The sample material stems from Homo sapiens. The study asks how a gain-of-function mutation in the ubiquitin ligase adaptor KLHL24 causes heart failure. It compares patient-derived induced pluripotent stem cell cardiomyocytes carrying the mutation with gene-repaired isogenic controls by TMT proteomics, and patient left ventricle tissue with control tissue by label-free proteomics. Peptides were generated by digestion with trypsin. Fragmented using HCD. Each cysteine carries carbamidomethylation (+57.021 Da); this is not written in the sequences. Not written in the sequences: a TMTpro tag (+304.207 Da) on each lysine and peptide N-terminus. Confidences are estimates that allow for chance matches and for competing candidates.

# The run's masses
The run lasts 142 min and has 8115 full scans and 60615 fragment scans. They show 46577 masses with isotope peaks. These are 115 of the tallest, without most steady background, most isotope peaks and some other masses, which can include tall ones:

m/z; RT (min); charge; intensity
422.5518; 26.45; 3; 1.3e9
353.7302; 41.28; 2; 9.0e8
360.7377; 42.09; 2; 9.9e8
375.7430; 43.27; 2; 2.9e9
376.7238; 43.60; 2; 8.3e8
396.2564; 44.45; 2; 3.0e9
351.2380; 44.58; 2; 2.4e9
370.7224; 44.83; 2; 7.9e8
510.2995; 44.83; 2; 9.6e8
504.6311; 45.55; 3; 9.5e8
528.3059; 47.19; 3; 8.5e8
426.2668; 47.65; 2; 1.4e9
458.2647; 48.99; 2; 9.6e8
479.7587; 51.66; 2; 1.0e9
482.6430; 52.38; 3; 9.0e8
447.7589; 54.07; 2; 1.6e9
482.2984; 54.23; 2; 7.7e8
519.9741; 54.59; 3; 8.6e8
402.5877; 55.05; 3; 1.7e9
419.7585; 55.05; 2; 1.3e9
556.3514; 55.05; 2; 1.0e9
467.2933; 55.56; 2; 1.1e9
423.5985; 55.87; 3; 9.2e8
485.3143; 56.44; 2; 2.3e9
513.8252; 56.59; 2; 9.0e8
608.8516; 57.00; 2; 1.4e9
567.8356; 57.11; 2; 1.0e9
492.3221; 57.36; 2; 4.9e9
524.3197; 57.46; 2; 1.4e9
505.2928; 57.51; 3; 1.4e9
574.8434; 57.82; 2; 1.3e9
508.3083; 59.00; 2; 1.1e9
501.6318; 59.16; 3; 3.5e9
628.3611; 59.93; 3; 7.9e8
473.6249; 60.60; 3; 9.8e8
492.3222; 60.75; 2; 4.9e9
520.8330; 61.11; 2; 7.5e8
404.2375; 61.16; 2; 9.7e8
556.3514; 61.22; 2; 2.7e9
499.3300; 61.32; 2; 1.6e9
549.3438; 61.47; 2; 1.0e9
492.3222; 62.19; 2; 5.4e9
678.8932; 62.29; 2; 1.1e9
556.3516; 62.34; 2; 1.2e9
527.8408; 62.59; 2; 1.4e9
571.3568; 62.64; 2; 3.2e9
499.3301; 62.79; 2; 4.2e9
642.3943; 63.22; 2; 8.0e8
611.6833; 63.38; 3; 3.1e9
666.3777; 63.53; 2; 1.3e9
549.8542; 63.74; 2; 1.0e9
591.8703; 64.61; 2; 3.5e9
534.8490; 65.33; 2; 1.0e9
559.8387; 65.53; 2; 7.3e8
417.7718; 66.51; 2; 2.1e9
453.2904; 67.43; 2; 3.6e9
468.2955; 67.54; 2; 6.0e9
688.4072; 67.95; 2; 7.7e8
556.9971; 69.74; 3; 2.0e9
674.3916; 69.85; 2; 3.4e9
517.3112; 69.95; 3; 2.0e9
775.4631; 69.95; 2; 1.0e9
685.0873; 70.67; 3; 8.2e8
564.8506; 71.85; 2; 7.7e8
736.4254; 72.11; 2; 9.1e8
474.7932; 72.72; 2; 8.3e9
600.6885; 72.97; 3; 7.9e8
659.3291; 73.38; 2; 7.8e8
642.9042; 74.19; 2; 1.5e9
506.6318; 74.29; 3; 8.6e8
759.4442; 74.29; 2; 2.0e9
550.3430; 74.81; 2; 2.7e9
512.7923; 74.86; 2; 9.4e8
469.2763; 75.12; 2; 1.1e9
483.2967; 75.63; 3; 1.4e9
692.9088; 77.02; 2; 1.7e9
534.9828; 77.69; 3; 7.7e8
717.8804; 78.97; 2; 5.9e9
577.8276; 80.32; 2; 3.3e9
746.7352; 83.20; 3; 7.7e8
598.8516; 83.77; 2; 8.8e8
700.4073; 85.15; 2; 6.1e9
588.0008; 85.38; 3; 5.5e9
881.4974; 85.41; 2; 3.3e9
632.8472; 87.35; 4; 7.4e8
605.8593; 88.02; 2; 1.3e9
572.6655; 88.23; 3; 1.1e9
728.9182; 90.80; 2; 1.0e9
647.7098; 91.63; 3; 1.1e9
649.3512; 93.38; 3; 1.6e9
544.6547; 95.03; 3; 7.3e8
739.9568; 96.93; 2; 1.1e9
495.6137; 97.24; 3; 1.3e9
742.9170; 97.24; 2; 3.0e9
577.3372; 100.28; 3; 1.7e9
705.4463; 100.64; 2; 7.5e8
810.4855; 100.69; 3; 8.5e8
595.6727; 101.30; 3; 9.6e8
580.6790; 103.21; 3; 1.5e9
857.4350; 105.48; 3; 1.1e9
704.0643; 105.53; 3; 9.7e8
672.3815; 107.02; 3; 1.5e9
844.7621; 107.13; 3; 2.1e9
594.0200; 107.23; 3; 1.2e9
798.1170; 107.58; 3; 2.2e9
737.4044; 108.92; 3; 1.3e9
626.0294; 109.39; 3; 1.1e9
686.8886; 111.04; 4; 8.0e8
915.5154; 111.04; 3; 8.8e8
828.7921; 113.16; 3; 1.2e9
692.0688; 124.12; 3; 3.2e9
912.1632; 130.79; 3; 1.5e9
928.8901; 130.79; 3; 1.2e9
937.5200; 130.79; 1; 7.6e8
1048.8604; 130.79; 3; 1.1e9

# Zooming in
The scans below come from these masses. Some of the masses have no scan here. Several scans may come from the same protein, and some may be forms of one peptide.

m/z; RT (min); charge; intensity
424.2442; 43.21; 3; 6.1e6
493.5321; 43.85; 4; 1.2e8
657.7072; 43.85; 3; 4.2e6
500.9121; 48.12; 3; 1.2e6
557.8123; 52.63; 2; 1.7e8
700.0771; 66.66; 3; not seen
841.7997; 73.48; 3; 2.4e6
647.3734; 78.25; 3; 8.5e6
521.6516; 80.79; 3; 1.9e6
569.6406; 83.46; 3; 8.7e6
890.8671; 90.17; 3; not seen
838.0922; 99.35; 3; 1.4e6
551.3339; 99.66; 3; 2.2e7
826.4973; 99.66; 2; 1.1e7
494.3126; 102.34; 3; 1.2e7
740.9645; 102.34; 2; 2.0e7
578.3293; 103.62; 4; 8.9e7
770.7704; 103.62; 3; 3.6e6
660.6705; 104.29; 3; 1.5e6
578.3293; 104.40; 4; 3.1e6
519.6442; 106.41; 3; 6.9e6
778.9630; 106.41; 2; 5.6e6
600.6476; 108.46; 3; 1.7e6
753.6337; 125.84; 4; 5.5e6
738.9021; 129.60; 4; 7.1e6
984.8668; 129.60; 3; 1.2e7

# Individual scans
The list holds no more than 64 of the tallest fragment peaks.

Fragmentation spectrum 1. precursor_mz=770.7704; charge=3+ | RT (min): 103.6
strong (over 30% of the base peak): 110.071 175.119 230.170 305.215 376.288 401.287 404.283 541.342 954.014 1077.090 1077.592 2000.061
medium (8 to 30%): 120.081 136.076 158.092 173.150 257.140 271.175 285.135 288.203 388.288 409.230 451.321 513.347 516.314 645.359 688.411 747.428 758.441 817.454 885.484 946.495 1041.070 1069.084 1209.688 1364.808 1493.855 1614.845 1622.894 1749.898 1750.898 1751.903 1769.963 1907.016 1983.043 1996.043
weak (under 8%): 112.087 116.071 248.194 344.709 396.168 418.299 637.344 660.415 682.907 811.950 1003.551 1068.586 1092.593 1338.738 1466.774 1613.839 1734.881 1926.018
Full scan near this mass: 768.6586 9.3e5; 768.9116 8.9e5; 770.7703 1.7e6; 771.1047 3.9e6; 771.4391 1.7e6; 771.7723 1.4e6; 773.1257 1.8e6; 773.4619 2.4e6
Peak labels: y1 at 175.12, y2 at 288.20, y3 at 401.29, y4 at 516.31, y5 at 645.36, y6 at 758.44, y9 at 1364.81, y9²⁺ at 682.91, y10 at 1493.86, y10²⁺ at 747.43, y11 at 1622.89, y11²⁺ at 811.95, y12 at 1769.96, y12²⁺ at 885.48, y13 at 1907.02, y13²⁺ at 954.01, b1 at 404.28, b2 at 541.34, b2²⁺ at 271.18, b3 at 688.41, b3²⁺ at 344.71, b4 at 817.45, b4²⁺ at 409.23, b5 at 946.50, y1-NH3 at 158.09, a1 at 376.29, a2 at 513.35, a3 at 660.42, internal HF-CO at 257.14, internal HF at 285.14, immonium H at 110.07, immonium R-NH3 at 112.09, immonium F at 120.08, intact tag at 305.22
Peptide call: VHFEESSKLEDLLR (firm, 99%)

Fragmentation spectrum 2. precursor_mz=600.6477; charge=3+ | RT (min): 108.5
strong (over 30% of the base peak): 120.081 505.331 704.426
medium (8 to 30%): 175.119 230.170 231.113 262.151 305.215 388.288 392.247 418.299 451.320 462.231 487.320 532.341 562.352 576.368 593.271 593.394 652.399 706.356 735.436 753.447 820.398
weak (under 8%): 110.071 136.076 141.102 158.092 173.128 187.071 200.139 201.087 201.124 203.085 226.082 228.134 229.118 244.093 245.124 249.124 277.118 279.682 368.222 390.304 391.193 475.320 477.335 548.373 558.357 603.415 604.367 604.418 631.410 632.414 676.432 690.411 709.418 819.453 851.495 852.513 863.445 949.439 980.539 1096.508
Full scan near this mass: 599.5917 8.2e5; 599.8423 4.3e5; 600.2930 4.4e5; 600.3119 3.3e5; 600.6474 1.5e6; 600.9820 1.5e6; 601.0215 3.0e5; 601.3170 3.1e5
Peak labels: y1 at 175.12, y2 at 262.15, y3 at 391.19, y4 at 462.23, y5 at 593.27, y6 at 706.36, y7 at 820.40, y8 at 949.44, y9 at 1096.51, b1 at 418.30, b2 at 505.33, b3 at 576.37, b4 at 704.43, b5 at 851.50, b6 at 980.54, y1-NH3 at 158.09, y2-NH3 at 245.12, b2-H2O at 487.32, b3-H2O at 558.36, a1 at 390.30, a2 at 477.34, a3 at 548.37, a4 at 676.43, internal NL-CO at 200.14, internal AE at 201.09, internal MA at 203.09, internal EN-H2O at 226.08, internal NL at 228.13, internal EN at 244.09, internal FE-CO at 249.12, internal FE at 277.12, immonium F at 120.08, intact tag at 305.22
Peptide call: LSAQFENLMAESR (firm, 99%)

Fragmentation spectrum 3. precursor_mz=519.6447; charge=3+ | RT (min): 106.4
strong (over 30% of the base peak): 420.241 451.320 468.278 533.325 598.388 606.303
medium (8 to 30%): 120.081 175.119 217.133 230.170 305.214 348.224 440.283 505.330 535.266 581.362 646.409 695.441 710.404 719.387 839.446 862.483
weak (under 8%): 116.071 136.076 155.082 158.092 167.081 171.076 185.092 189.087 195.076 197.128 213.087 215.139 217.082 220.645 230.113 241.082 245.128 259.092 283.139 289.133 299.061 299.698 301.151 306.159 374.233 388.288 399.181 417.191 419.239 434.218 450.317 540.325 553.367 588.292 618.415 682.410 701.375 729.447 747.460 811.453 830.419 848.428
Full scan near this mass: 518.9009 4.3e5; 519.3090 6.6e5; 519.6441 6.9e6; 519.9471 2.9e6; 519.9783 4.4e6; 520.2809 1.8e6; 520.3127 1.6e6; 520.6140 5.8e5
Peak labels: y1 at 451.32, y2 at 598.39, y2²⁺ at 299.70, y3 at 695.44, y3²⁺ at 348.22, b1 at 420.24, b2 at 533.33, b3 at 646.41, b4 at 747.46, b5 at 862.48, y2-NH3 at 581.36, b4-H2O at 729.45, a2 at 505.33, a3 at 618.42, internal DP-CO at 185.09, internal TD-CO at 189.09, internal IT-H2O at 197.13, internal DP at 213.09, internal IT at 215.14, internal TD at 217.08, internal PF-CO at 217.13, internal PF at 245.13, immonium F at 120.08, intact tag at 305.21
Peptide call: DIITDPFK (firm, 99%)
Looks chimeric with: YLEEIATQMR (3+), giving y1 at 175.12, y2 at 306.16, y3 at 434.22, y4 at 535.27, y5 at 606.30, b3 at 710.40, y6 at 719.39, b4 at 839.45, y7 at 848.43

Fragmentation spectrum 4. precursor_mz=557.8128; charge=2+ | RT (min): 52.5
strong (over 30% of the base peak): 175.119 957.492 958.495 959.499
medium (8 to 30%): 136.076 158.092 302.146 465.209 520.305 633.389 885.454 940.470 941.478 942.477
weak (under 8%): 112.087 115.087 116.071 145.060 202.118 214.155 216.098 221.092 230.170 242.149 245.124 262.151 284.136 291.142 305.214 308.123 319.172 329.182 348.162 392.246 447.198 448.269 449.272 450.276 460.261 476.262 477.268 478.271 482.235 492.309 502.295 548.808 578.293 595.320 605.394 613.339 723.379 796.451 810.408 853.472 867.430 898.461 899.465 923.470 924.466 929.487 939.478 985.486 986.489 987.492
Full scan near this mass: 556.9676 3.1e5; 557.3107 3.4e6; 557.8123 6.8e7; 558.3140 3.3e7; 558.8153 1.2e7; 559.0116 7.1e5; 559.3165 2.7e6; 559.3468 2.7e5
Peak labels: y1 at 175.12, y2 at 262.15, y3 at 319.17, y4 at 482.24, y5 at 595.32, y6 at 723.38, b1 at 392.25, b2 at 520.31, b3 at 633.39, b4 at 796.45, b5 at 853.47, y1-NH3 at 158.09, y2-NH3 at 245.12, y3-NH3 at 302.15, y4-NH3 at 465.21, y5-NH3 at 578.29, b2-H2O at 502.30, a2 at 492.31, a3 at 605.39, prec-H2O²⁺ at 548.81, internal YGS at 308.12, immonium R-NH3 at 112.09, immonium Y at 136.08, intact tag at 305.21
Peptide call: SQIYGSR (firm, 99%)

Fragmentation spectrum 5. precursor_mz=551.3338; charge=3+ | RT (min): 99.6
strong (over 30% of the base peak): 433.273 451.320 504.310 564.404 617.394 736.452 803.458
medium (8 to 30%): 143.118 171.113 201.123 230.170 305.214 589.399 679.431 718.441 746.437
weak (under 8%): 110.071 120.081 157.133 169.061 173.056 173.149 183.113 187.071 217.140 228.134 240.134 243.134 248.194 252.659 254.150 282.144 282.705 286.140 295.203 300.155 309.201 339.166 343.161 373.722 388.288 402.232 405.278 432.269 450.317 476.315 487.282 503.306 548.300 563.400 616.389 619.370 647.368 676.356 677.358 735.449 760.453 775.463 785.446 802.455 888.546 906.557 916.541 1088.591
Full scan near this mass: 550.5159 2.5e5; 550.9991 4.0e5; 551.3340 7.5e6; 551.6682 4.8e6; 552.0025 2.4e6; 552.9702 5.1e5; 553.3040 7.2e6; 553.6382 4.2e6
Peak labels: y1 at 451.32, y2 at 564.40, y2²⁺ at 282.71, y3 at 679.43, y4 at 736.45, y6 at 906.56, b1 at 433.27, b2 at 504.31, b3 at 617.39, b4 at 746.44, b5 at 803.46, b6 at 916.54, b8 at 1088.59, y4-H2O at 718.44, y6-H2O at 888.55, b2-NH3 at 487.28, b5-H2O at 785.45, a1 at 405.28, a2 at 476.32, a3 at 589.40, a5 at 775.46, internal GL-CO at 143.12, internal EG-H2O at 169.06, internal GL at 171.11, internal GD at 173.06, internal EG at 187.07, internal GLG at 228.13, internal LE at 243.13, internal LEG-H2O at 282.14, internal LGD at 286.14, internal LEG at 300.16, internal GLGD at 343.16, intact tag at 305.21
Peptide call: QALEGLGDLK (firm, 99%)

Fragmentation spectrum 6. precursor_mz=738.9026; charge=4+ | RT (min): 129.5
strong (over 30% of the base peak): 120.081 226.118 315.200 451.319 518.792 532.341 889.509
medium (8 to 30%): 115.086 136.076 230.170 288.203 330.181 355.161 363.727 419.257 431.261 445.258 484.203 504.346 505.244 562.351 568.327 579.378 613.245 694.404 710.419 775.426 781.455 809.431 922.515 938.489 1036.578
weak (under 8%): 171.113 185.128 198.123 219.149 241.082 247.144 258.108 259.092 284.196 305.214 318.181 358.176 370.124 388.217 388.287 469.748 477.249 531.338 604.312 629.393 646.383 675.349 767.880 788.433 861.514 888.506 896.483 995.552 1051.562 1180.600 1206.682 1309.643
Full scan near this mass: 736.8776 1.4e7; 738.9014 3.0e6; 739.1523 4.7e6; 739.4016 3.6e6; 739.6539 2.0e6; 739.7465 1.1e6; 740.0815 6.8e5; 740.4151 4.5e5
Peak labels: y1 at 451.32, y2 at 579.38, y3 at 694.40, y4 at 809.43, y5 at 922.52, y6 at 1051.56, y7 at 1180.60, y8 at 1309.64, y10²⁺ at 767.88, b1 at 419.26, b2 at 532.34, b3 at 629.39, b5 at 889.51, b6 at 1036.58, b8 at 1206.68, y2-NH3 at 562.35, a2 at 504.35, a5 at 861.51, internal VA at 171.11, internal AL at 185.13, internal PQ-CO at 198.12, internal FV-CO at 219.15, internal PQ at 226.12, internal EE-H2O at 241.08, internal FV at 247.14, internal QE at 258.11, internal EE at 259.09, internal VAL at 284.20, internal FVA at 318.18, internal PQE at 355.16, internal PPY at 358.18, internal PQEE at 484.20, internal PPYF at 505.24, internal PPYFV at 604.31, internal PQEEE at 613.25, internal PPYFVA at 675.35, immonium F at 120.08, immonium Y at 136.08, intact tag at 305.21
Peptide call: NIPPYFVALVPQEEELDDQK (firm, 99%)
Looks chimeric with: NINEYLAVVDAPPLDLR (3+), giving y2 at 288.20, b3 at 646.38, y6 at 710.42, b4 at 775.43, y7 at 781.46, y8 at 896.48, b5 at 938.49, y9 at 995.55

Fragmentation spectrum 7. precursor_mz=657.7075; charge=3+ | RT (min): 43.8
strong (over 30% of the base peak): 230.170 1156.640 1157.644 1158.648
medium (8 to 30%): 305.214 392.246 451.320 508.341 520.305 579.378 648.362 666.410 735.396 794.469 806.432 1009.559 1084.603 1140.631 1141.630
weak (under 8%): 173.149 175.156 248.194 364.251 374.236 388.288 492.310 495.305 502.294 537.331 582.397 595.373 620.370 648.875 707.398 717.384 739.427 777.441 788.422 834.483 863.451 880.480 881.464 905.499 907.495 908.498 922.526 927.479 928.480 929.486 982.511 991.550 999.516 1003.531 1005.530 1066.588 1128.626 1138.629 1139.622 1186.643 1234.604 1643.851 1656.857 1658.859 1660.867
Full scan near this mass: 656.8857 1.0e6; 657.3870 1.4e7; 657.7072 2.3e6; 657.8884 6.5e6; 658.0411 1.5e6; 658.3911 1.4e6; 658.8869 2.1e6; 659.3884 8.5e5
Peak labels: y1 at 451.32, y3 at 595.37, y5 at 739.43, y7 at 982.51, y9 at 1234.60, b3²⁺ at 495.31, b8²⁺ at 717.38, intact tag at 305.21
Peptide call: KHDNEGSGSK (good, 90%)
Looks chimeric with: SQQSAGK (2+), giving y2 at 508.34, b2 at 520.31, y3 at 579.38, b3 at 648.36, y4 at 666.41, b4 at 735.40, y5 at 794.47, b5 at 806.43, b6 at 863.45, y6 at 922.53

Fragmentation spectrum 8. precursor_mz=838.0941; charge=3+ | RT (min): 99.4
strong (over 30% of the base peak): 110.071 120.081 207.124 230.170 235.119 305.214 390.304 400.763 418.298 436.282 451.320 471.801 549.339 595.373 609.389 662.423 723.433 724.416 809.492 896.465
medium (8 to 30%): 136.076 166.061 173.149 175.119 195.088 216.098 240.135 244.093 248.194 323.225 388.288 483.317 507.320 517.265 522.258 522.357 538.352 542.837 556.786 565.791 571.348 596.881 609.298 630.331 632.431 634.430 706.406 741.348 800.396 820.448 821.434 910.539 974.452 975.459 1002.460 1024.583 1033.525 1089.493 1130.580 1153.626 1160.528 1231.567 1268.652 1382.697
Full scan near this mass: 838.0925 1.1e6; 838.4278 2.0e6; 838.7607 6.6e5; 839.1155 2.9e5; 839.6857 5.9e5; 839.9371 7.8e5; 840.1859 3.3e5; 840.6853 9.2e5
Peak labels: y1 at 451.32, y2 at 522.36, y3 at 609.39, y4 at 724.42, y6 at 896.47, y7 at 1033.53, y7²⁺ at 517.27, y8 at 1130.58, y8²⁺ at 565.79, b1 at 418.30, b2 at 549.34, b3 at 662.42, b4 at 809.49, b5 at 910.54, b6 at 1024.58, b7 at 1153.63, b8 at 1268.65, b9 at 1382.70, y4-H2O at 706.41, y5-H2O at 821.43, y8-H2O²⁺ at 556.79, b11-NH3²⁺ at 800.40, a1 at 390.30, a3 at 634.43, internal HG at 195.09, internal PH-CO at 207.12, internal TN at 216.10, internal PH at 235.12, internal NE at 244.09, immonium H at 110.07, immonium F at 120.08, intact tag at 305.21
Peptide call: IMLFTNEDNPHGN[Deamidated]DSAK (firm, 98%)

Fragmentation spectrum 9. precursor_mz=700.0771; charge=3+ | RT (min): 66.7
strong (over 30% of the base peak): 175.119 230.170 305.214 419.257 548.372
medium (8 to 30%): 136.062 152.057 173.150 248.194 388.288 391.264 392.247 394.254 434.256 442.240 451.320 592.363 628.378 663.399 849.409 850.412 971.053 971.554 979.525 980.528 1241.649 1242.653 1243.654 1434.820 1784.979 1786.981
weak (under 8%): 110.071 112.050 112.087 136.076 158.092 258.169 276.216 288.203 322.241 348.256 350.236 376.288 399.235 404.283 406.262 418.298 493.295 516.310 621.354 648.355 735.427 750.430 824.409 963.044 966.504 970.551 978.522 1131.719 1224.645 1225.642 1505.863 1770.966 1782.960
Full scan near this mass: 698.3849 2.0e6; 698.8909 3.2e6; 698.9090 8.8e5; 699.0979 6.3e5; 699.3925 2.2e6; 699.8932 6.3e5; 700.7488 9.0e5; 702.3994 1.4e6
Peak labels: y1 at 175.12, y2 at 288.20, y6 at 628.38, y8 at 1131.72, y11 at 1434.82, y12 at 1505.86, b1 at 392.25, b2 at 493.30, b3 at 592.36, b4 at 663.40, b5 at 750.43, b7 at 966.50, b9²⁺ at 735.43, y1-NH3 at 158.09, immonium R-NH3 at 112.09, intact tag at 305.21
Peptide call: STVASSEAKPAATIR picked at isotope +1 (firm, 99%)

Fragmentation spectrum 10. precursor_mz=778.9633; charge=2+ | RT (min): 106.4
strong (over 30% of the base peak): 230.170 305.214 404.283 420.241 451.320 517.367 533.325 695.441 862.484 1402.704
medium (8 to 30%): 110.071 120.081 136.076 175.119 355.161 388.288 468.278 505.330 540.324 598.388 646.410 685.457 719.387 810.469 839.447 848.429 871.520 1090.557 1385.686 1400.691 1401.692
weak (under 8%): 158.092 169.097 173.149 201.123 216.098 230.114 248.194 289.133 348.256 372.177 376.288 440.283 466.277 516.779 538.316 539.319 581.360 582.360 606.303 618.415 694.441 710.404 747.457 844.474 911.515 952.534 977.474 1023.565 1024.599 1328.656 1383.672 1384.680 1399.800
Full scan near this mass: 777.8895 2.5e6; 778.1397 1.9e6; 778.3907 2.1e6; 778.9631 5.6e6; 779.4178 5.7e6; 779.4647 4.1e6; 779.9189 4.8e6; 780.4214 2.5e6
Same neutral mass as scan 3, at another charge and at about the same time. Shared peaks include scan 3's b1, b2, b3, b4, b5, y1, y2 and y3.
Peak labels: y1 at 451.32, y2 at 598.39, y3 at 695.44, y4 at 810.47, y5 at 911.52, y6 at 1024.60, b1 at 420.24, b2 at 533.33, b3 at 646.41, b4 at 747.46, b5 at 862.48, y2-NH3 at 581.36, b5-H2O at 844.47, a2 at 505.33, a3 at 618.42, immonium F at 120.08, intact tag at 305.21
Peptide call: DIITDPFK (firm, 99%)
Looks chimeric with: YLEEIATQMR (2+), giving y1 at 175.12, y5 at 606.30, b3 at 710.40, y6 at 719.39, b4 at 839.45, y7 at 848.43, b5 at 952.53, y8 at 977.47, b6 at 1023.57, y9 at 1090.56

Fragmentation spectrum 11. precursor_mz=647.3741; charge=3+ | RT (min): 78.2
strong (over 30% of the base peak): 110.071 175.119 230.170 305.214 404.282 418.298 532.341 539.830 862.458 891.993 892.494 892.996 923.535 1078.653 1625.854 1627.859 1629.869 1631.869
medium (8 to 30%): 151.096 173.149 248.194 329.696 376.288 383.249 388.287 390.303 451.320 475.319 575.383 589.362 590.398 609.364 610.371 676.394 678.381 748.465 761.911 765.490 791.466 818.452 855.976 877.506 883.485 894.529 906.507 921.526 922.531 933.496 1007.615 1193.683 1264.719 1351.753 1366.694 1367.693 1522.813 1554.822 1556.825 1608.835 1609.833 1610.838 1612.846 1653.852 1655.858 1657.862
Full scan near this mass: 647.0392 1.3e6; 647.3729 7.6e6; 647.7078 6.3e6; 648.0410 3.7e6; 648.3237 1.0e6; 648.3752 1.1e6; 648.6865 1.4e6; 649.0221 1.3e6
Peak labels: y1 at 175.12, y4 at 765.49, y4²⁺ at 383.25, y5 at 894.53, y6 at 1007.62, y7 at 1078.65, y7²⁺ at 539.83, y8 at 1193.68, y9 at 1264.72, y10 at 1351.75, y12 at 1522.81, y12²⁺ at 761.91, b1 at 418.30, b2 at 475.32, b3 at 589.36, b4 at 676.39, b6 at 862.46, b7 at 933.50, y2-NH3 at 590.40, y4-NH3 at 748.47, y5-NH3 at 877.51, a1 at 390.30, intact tag at 305.21
Peptide call: LGNSADALESAKR (firm, 99%)

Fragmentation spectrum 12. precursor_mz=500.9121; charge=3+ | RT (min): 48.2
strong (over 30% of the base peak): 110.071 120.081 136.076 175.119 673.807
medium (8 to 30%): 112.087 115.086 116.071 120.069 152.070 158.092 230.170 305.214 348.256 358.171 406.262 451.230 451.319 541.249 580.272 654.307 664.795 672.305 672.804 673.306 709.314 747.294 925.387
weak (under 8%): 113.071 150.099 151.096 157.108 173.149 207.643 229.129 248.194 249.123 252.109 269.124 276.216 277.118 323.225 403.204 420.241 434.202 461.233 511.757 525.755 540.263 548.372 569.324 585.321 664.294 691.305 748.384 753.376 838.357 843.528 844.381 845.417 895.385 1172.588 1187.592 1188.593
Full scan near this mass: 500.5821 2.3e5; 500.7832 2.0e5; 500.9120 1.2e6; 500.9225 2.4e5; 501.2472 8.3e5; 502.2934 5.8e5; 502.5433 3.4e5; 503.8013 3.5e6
Peak labels: y1 at 175.12, y3 at 451.23, y4 at 580.27, y5 at 709.31, y6 at 838.36, y7 at 925.39, y8²⁺ at 541.25, b1 at 420.24, b5²⁺ at 461.23, b6²⁺ at 525.76, y1-H2O at 157.11, y1-NH3 at 158.09, y3-NH3 at 434.20, y5-H2O at 691.31, immonium R-NH3 at 112.09, immonium F at 120.08, intact tag at 305.21
Peptide call: DRSEEEFER (firm, 99%)

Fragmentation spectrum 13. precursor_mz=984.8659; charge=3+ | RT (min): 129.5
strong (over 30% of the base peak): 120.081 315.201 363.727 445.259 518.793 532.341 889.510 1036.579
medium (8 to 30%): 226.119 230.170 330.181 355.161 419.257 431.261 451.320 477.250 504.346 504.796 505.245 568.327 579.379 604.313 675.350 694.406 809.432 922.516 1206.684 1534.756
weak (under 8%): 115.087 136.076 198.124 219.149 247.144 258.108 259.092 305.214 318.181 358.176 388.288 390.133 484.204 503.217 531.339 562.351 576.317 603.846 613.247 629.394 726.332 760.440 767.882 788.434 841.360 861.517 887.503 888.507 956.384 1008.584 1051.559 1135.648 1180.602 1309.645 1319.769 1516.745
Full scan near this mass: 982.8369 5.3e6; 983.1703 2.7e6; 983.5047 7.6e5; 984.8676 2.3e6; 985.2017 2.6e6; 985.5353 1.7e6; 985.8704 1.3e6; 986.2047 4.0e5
Same neutral mass as scan 6, in a different charge state and at about the same time. Recurring here: that scan's y2, y3, y4, y5, y6, y7, y8 and y10²⁺.
Peak labels: y1 at 451.32, y2 at 579.38, y3 at 694.41, y4 at 809.43, y5 at 922.52, y6 at 1051.56, y7 at 1180.60, y8 at 1309.65, y10 at 1534.76, y10²⁺ at 767.88, b1 at 419.26, b2 at 532.34, b3 at 629.39, b5 at 889.51, b6 at 1036.58, b7 at 1135.65, b8 at 1206.68, b9 at 1319.77, y2-NH3 at 562.35, y10-H2O at 1516.75, a2 at 504.35, a5 at 861.52, a6 at 1008.58, internal PQ-CO at 198.12, internal FV-CO at 219.15, internal PQ at 226.12, internal FV at 247.14, internal QE at 258.11, internal EE at 259.09, internal FVA at 318.18, internal PQE at 355.16, internal PPY at 358.18, internal PQEE at 484.20, internal PPYF at 505.25, internal PPYFV at 604.31, internal PQEEE at 613.25, internal PPYFVA at 675.35, internal PQEEEL at 726.33, immonium F at 120.08, immonium Y at 136.08, intact tag at 305.21
Peptide call: NIPPYFVALVPQEEELDDQK (firm, 99%)

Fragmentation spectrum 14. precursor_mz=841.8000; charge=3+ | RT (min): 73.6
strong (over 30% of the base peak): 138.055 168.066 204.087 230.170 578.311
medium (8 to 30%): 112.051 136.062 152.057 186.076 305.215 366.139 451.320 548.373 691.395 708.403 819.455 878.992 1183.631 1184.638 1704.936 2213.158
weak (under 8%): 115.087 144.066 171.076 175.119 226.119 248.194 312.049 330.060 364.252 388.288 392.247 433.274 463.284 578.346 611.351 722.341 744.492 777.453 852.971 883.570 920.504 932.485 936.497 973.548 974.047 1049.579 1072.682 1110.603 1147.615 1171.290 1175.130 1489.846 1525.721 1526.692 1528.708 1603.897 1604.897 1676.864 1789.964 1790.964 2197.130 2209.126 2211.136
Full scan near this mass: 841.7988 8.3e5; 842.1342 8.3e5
Peak labels: y1 at 451.32, y2 at 548.37, y4 at 744.49, y7 at 1072.68, y11 at 1489.85, y12 at 1603.90, y13 at 1704.94, y13²⁺ at 852.97, y15²⁺ at 973.55, b1 at 392.25, b2 at 463.28, b3 at 578.31, b4 at 691.40, b5 at 819.46, b6 at 920.50, y5-NH3 at 883.57, y10-NH3²⁺ at 708.40, a1 at 364.25, intact tag at 305.22, y15²⁺ M+1 at 974.05, y12 M+1 at 1604.90
Peptide call: SADLQTNGCVTTARPVPK (firm, 99%)

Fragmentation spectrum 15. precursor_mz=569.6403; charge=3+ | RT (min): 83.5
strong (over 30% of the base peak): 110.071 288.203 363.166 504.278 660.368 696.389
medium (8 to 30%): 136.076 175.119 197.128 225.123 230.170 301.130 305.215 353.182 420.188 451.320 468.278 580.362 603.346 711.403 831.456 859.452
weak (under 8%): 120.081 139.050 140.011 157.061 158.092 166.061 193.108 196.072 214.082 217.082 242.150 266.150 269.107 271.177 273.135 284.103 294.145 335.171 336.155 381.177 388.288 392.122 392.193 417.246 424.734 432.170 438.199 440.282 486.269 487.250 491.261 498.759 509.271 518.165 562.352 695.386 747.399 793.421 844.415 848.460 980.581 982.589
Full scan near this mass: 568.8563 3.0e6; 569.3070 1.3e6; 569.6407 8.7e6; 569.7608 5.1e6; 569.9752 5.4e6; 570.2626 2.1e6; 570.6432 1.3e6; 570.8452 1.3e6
Peak labels: y1 at 451.32, y2 at 580.36, y3 at 711.40, y4 at 848.46, y4²⁺ at 424.73, b1 at 468.28, b3 at 696.39, b4 at 859.45, b5²⁺ at 498.76, y2-H2O at 562.35, a1 at 440.28, a4 at 831.46, internal YHM at 432.17, immonium H at 110.07, immonium Y at 136.08, intact tag at 305.22
Peptide call: YLDYHMEK (firm, 99%)

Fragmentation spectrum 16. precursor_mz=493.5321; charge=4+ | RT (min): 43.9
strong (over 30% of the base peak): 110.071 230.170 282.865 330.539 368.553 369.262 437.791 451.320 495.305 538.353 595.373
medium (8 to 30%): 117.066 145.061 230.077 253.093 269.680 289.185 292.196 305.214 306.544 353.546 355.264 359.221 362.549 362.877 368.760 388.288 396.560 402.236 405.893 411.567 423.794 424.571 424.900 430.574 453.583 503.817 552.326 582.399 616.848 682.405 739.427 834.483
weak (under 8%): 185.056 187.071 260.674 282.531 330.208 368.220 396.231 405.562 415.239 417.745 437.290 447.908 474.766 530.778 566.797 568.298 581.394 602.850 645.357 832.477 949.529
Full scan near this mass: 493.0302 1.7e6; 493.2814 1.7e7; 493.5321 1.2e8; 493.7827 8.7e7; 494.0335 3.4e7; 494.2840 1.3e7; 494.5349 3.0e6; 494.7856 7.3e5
The same neutral mass as scan 7, in a different charge state and at about the same time. The peaks in common include that scan's b3²⁺, y1, y3 and y5.
Peak labels: y1 at 451.32, y2 at 538.35, y2²⁺ at 269.68, y3 at 595.37, y4 at 682.41, y5 at 739.43, b1²⁺ at 369.26, b2²⁺ at 437.79, b2³⁺ at 292.20, b3²⁺ at 495.31, b3³⁺ at 330.54, b4²⁺ at 552.33, b4³⁺ at 368.55, b5²⁺ at 616.85, b5³⁺ at 411.57, b6²⁺ at 645.36, b6³⁺ at 430.57, y2-H2O²⁺ at 260.67, y3-H2O²⁺ at 289.19, internal GS-CO at 117.07, internal GS at 145.06, internal EG at 187.07, internal DN at 230.08, internal HD at 253.09, immonium H at 110.07, intact tag at 305.21
Peptide call: KHDNEGSGSK (firm, 99%)

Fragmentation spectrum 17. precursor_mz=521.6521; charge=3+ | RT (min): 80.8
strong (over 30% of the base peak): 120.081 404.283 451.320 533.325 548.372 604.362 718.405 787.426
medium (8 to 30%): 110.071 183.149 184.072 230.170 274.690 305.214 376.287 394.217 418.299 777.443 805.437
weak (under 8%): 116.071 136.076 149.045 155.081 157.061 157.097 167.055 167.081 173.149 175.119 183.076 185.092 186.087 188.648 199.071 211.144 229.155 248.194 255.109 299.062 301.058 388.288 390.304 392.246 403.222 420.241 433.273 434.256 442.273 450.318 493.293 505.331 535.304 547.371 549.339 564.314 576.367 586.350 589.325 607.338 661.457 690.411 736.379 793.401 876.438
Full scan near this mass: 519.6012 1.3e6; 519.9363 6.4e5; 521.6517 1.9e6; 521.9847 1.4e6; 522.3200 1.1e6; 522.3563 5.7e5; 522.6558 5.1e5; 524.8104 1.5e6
Peak labels: y1 at 451.32, y2 at 548.37, y2²⁺ at 274.69, y3 at 661.46, b1 at 404.28, b2 at 533.33, b3 at 604.36, b4 at 718.41, b5 at 805.44, b3-H2O at 586.35, b5-H2O at 787.43, a1 at 376.29, a2 at 505.33, a3 at 576.37, a4 at 690.41, a5 at 777.44, internal SP-CO at 157.10, internal SP-H2O at 167.08, internal PL-CO at 183.15, internal SP at 185.09, internal AN at 186.09, internal PL at 211.14, intact tag at 305.21
Peptide call: VEANSPLPK (firm, 99%)

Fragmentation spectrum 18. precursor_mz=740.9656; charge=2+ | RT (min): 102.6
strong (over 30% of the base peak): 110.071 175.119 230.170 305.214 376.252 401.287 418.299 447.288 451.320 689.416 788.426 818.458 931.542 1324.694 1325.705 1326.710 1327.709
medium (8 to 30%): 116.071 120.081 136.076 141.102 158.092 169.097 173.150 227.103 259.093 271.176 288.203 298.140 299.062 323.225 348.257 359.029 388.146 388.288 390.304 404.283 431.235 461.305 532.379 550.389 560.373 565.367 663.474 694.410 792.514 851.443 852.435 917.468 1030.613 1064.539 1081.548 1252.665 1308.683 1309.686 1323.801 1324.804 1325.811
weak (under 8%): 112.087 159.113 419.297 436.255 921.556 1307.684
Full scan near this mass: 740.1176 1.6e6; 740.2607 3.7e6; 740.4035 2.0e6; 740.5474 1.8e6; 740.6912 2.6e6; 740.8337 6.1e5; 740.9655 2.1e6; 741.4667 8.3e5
Peak labels: y1 at 451.32, y2 at 550.39, y3 at 663.47, y4 at 792.51, y5 at 921.56, b1 at 376.25, b2 at 447.29, b3 at 560.37, b4 at 689.42, b5 at 818.46, b6 at 931.54, b7 at 1030.61, a1 at 348.26, a2 at 419.30, a3 at 532.38, intact tag at 305.21
Peptide call: AALEELVK (firm, 99%)
Looks chimeric with: IFEGTNDILR (2+), giving y1 at 175.12, y2 at 288.20, y3 at 401.29, b2 at 565.37, b3 at 694.41, y7 at 788.43, y8 at 917.47, y9 at 1064.54, b7 at 1081.55

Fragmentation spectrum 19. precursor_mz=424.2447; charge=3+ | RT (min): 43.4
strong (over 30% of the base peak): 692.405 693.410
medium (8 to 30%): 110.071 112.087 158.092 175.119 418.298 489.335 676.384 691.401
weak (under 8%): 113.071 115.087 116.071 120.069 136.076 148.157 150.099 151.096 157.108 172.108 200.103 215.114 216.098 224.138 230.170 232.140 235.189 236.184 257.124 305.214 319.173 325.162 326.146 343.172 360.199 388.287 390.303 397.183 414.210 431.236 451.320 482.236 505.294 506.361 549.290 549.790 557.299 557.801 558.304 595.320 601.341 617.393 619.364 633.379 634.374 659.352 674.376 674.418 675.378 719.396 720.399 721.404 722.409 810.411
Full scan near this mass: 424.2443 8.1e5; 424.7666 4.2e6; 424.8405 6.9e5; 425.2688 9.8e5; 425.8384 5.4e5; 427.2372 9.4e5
Compared with scan 4, the neutral mass is about 156.10 Da heavier. The peaks in common include that scan's y1, y3, y4 and y5.
Peak labels: y1 at 175.12, y3 at 319.17, y4 at 482.24, y5 at 595.32, y7 at 810.41, b6²⁺ at 505.29, y1-H2O at 157.11, y1-NH3 at 158.09, immonium R-NH3 at 112.09, immonium Y at 136.08, intact tag at 305.21
Peptide call: RSQIYGSR (good, 90%)

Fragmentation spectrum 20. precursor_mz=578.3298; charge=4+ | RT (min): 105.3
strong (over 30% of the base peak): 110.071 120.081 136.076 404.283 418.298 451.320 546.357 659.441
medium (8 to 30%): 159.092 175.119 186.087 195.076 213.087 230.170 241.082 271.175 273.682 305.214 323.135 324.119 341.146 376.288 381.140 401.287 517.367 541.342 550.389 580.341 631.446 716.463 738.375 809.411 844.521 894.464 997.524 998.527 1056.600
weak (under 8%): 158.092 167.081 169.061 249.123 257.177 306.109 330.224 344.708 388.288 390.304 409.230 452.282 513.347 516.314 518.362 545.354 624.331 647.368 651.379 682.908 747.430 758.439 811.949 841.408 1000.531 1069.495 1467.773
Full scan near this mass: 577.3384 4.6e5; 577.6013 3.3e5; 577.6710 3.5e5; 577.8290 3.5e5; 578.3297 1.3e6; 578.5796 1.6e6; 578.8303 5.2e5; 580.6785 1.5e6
The same neutral mass as scan 1, at another charge, but 2 min later. The peaks in common include that scan's b4²⁺, y1, y3, y4, y6, y9²⁺, y10²⁺ and y11²⁺.
Peak labels: y1 at 175.12, y3 at 401.29, y4 at 516.31, y6 at 758.44, y9²⁺ at 682.91, y10²⁺ at 747.43, y11²⁺ at 811.95, b1 at 404.28, b2 at 541.34, b2²⁺ at 271.18, b3²⁺ at 344.71, b4²⁺ at 409.23, y1-NH3 at 158.09, a1 at 376.29, a2 at 513.35, immonium H at 110.07, immonium F at 120.08, intact tag at 305.21
Peptide call: VHFEESSKLEDLLR (firm, 99%)

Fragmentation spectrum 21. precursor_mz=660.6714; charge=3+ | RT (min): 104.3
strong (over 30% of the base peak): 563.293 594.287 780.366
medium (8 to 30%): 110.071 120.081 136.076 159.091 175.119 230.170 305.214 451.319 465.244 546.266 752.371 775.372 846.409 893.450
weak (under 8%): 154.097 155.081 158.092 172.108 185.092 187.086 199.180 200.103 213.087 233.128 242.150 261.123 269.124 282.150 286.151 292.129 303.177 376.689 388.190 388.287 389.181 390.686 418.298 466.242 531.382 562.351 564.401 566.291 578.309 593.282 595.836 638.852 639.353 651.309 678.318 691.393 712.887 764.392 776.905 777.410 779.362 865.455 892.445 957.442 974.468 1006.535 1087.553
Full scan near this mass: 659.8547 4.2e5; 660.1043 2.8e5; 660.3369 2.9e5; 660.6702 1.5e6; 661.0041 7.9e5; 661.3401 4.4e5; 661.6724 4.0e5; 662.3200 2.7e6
Peak labels: y1 at 175.12, y2 at 303.18, y3 at 466.24, y4 at 563.29, y4²⁺ at 282.15, y5 at 678.32, y6 at 775.37, y6²⁺ at 388.19, y7 at 846.41, y8 at 974.47, y9 at 1087.55, b1 at 465.24, b2 at 594.29, b3 at 780.37, b4 at 893.45, b5 at 1006.54, y1-NH3 at 158.09, y2-NH3 at 286.15, y4-NH3 at 546.27, y8-NH3 at 957.44, a2 at 566.29, a3 at 752.37, a4 at 865.46, internal QA-CO at 172.11, internal PD-CO at 185.09, internal QA at 200.10, internal PD at 213.09, internal PY-CO at 233.13, internal IQ at 242.15, internal PY at 261.12, internal YQ at 292.13, internal PYQ at 389.18, immonium Y at 136.08, immonium W at 159.09, intact tag at 305.21
Peptide call: CEWLIQAPDPYQR (firm, 99%)

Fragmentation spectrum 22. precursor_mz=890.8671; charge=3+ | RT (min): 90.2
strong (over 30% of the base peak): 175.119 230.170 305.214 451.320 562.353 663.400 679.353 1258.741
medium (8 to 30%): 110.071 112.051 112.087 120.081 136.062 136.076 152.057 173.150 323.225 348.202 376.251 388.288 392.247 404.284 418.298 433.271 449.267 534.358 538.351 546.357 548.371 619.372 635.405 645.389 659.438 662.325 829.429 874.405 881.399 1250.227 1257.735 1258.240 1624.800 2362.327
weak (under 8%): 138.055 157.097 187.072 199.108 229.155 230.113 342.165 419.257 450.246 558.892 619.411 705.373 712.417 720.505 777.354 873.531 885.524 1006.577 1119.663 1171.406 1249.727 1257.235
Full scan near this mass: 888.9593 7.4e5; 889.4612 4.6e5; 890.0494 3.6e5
Peak labels: y1 at 175.12, y3 at 720.51, y9²⁺ at 885.52, y11²⁺ at 1006.58, y13²⁺ at 1119.66, b1 at 433.27, b2 at 546.36, b3 at 659.44, immonium R-NH3 at 112.09, intact tag at 305.21
Peptide call: QIILEKEETEELKR (good, 90%)

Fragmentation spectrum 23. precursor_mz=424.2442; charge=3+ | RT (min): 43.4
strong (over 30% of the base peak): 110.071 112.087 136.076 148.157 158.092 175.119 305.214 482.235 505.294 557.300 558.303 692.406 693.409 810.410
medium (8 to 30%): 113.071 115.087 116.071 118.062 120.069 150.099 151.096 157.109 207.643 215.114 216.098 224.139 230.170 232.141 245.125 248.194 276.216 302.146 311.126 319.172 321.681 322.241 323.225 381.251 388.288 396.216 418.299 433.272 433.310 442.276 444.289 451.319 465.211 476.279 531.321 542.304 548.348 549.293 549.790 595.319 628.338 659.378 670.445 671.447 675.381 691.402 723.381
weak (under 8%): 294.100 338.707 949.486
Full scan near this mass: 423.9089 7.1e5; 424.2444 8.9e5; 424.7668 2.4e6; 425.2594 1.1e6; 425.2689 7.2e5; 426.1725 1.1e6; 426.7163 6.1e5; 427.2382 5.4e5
Same precursor as scan 19 and at about the same time. Recurring here: scan 19's b6²⁺, y1, y3, y4, y5 and y7.
Peak labels: y1 at 175.12, y3 at 319.17, y4 at 482.24, y5 at 595.32, y6 at 723.38, y7 at 810.41, b2 at 548.35, b3²⁺ at 338.71, b6²⁺ at 505.29, y1-H2O at 157.11, y1-NH3 at 158.09, y2-NH3 at 245.13, y3-NH3 at 302.15, y4-NH3 at 465.21, b2-NH3 at 531.32, b3-NH3 at 659.38, immonium R-NH3 at 112.09, immonium Y at 136.08, intact tag at 305.21
Peptide call: RSQIYGSR (firm, 99%)

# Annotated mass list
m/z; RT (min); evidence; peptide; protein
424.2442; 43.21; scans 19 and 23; RSQIYGSR; XRCC6
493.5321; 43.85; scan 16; KHDNEGSGSK; XRCC6
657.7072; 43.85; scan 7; KHDNEGSGSK; XRCC6
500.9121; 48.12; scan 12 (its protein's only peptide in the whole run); DRSEEEFER; NFRKB (rests on one peptide)
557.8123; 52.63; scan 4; SQIYGSR; XRCC6
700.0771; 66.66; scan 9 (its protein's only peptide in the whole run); STVASSEAKPAATIR picked at isotope +1; NFRKB (rests on one peptide)
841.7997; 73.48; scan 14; SADLQTNGCVTTARPVPK; AS3MT
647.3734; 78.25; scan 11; LGNSADALESAKR; PEX11B
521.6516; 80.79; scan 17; VEANSPLPK; SYNC
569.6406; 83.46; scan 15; YLDYHMEK; AS3MT
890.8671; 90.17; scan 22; QIILEKEETEELKR; XRCC6
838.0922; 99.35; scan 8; IMLFTNEDNPHGN[Deamidated]DSAK; XRCC6
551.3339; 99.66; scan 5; QALEGLGDLK; HARS1 (or a close relative)
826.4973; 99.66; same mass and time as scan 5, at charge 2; QALEGLGDLK; HARS1 (or a close relative)
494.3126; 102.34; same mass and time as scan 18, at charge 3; AALEELVK; HARS1
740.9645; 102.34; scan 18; AALEELVK; HARS1
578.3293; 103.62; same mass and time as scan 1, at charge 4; VHFEESSKLEDLLR; XRCC6
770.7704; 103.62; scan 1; VHFEESSKLEDLLR; XRCC6
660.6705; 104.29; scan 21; CEWLIQAPDPYQR; NRP1
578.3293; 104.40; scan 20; VHFEESSKLEDLLR; XRCC6
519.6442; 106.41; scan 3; DIITDPFK; AS3MT
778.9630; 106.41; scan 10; DIITDPFK; AS3MT
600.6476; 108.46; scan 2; LSAQFENLMAESR; SYNC
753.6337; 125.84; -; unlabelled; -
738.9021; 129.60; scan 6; NIPPYFVALVPQEEELDDQK; XRCC6
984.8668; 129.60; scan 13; NIPPYFVALVPQEEELDDQK; XRCC6

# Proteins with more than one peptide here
- Scans 1, 4, 6, 7, 8, 13, 16, 19, 20, 22 and 23: 7 peptides of X-ray repair cross-complementing protein 6 (XRCC6, P12956). These scans cover residues 166-182, 231-244, 318-339, 405-424 and 544-553 of its 609 residues.
- Scans 2 and 17: 2 peptides of Syncoilin (SYNC, Q9H7C4). These scans cover residues 22-30 and 324-336 of its 482 residues.
- Scans 3, 10, 14 and 15: 3 peptides of Arsenite methyltransferase (AS3MT, Q9HBK9). These scans cover residues 24-41, 114-121 and 341-348 of its 375 residues.
- Scans 5 and 18: 2 peptides of Histidine--tRNA ligase, cytoplasmic (HARS1, P12081). These scans cover residues 5-12 and 294-303 of its 509 residues. 1 of the peptides could also come from a close relative.
- Scans 9 and 12: 2 peptides of Nuclear factor related to kappa-B-binding protein (NFRKB, Q6P4R8). These scans cover residues 653-661 and 1075-1089 of its 1299 residues.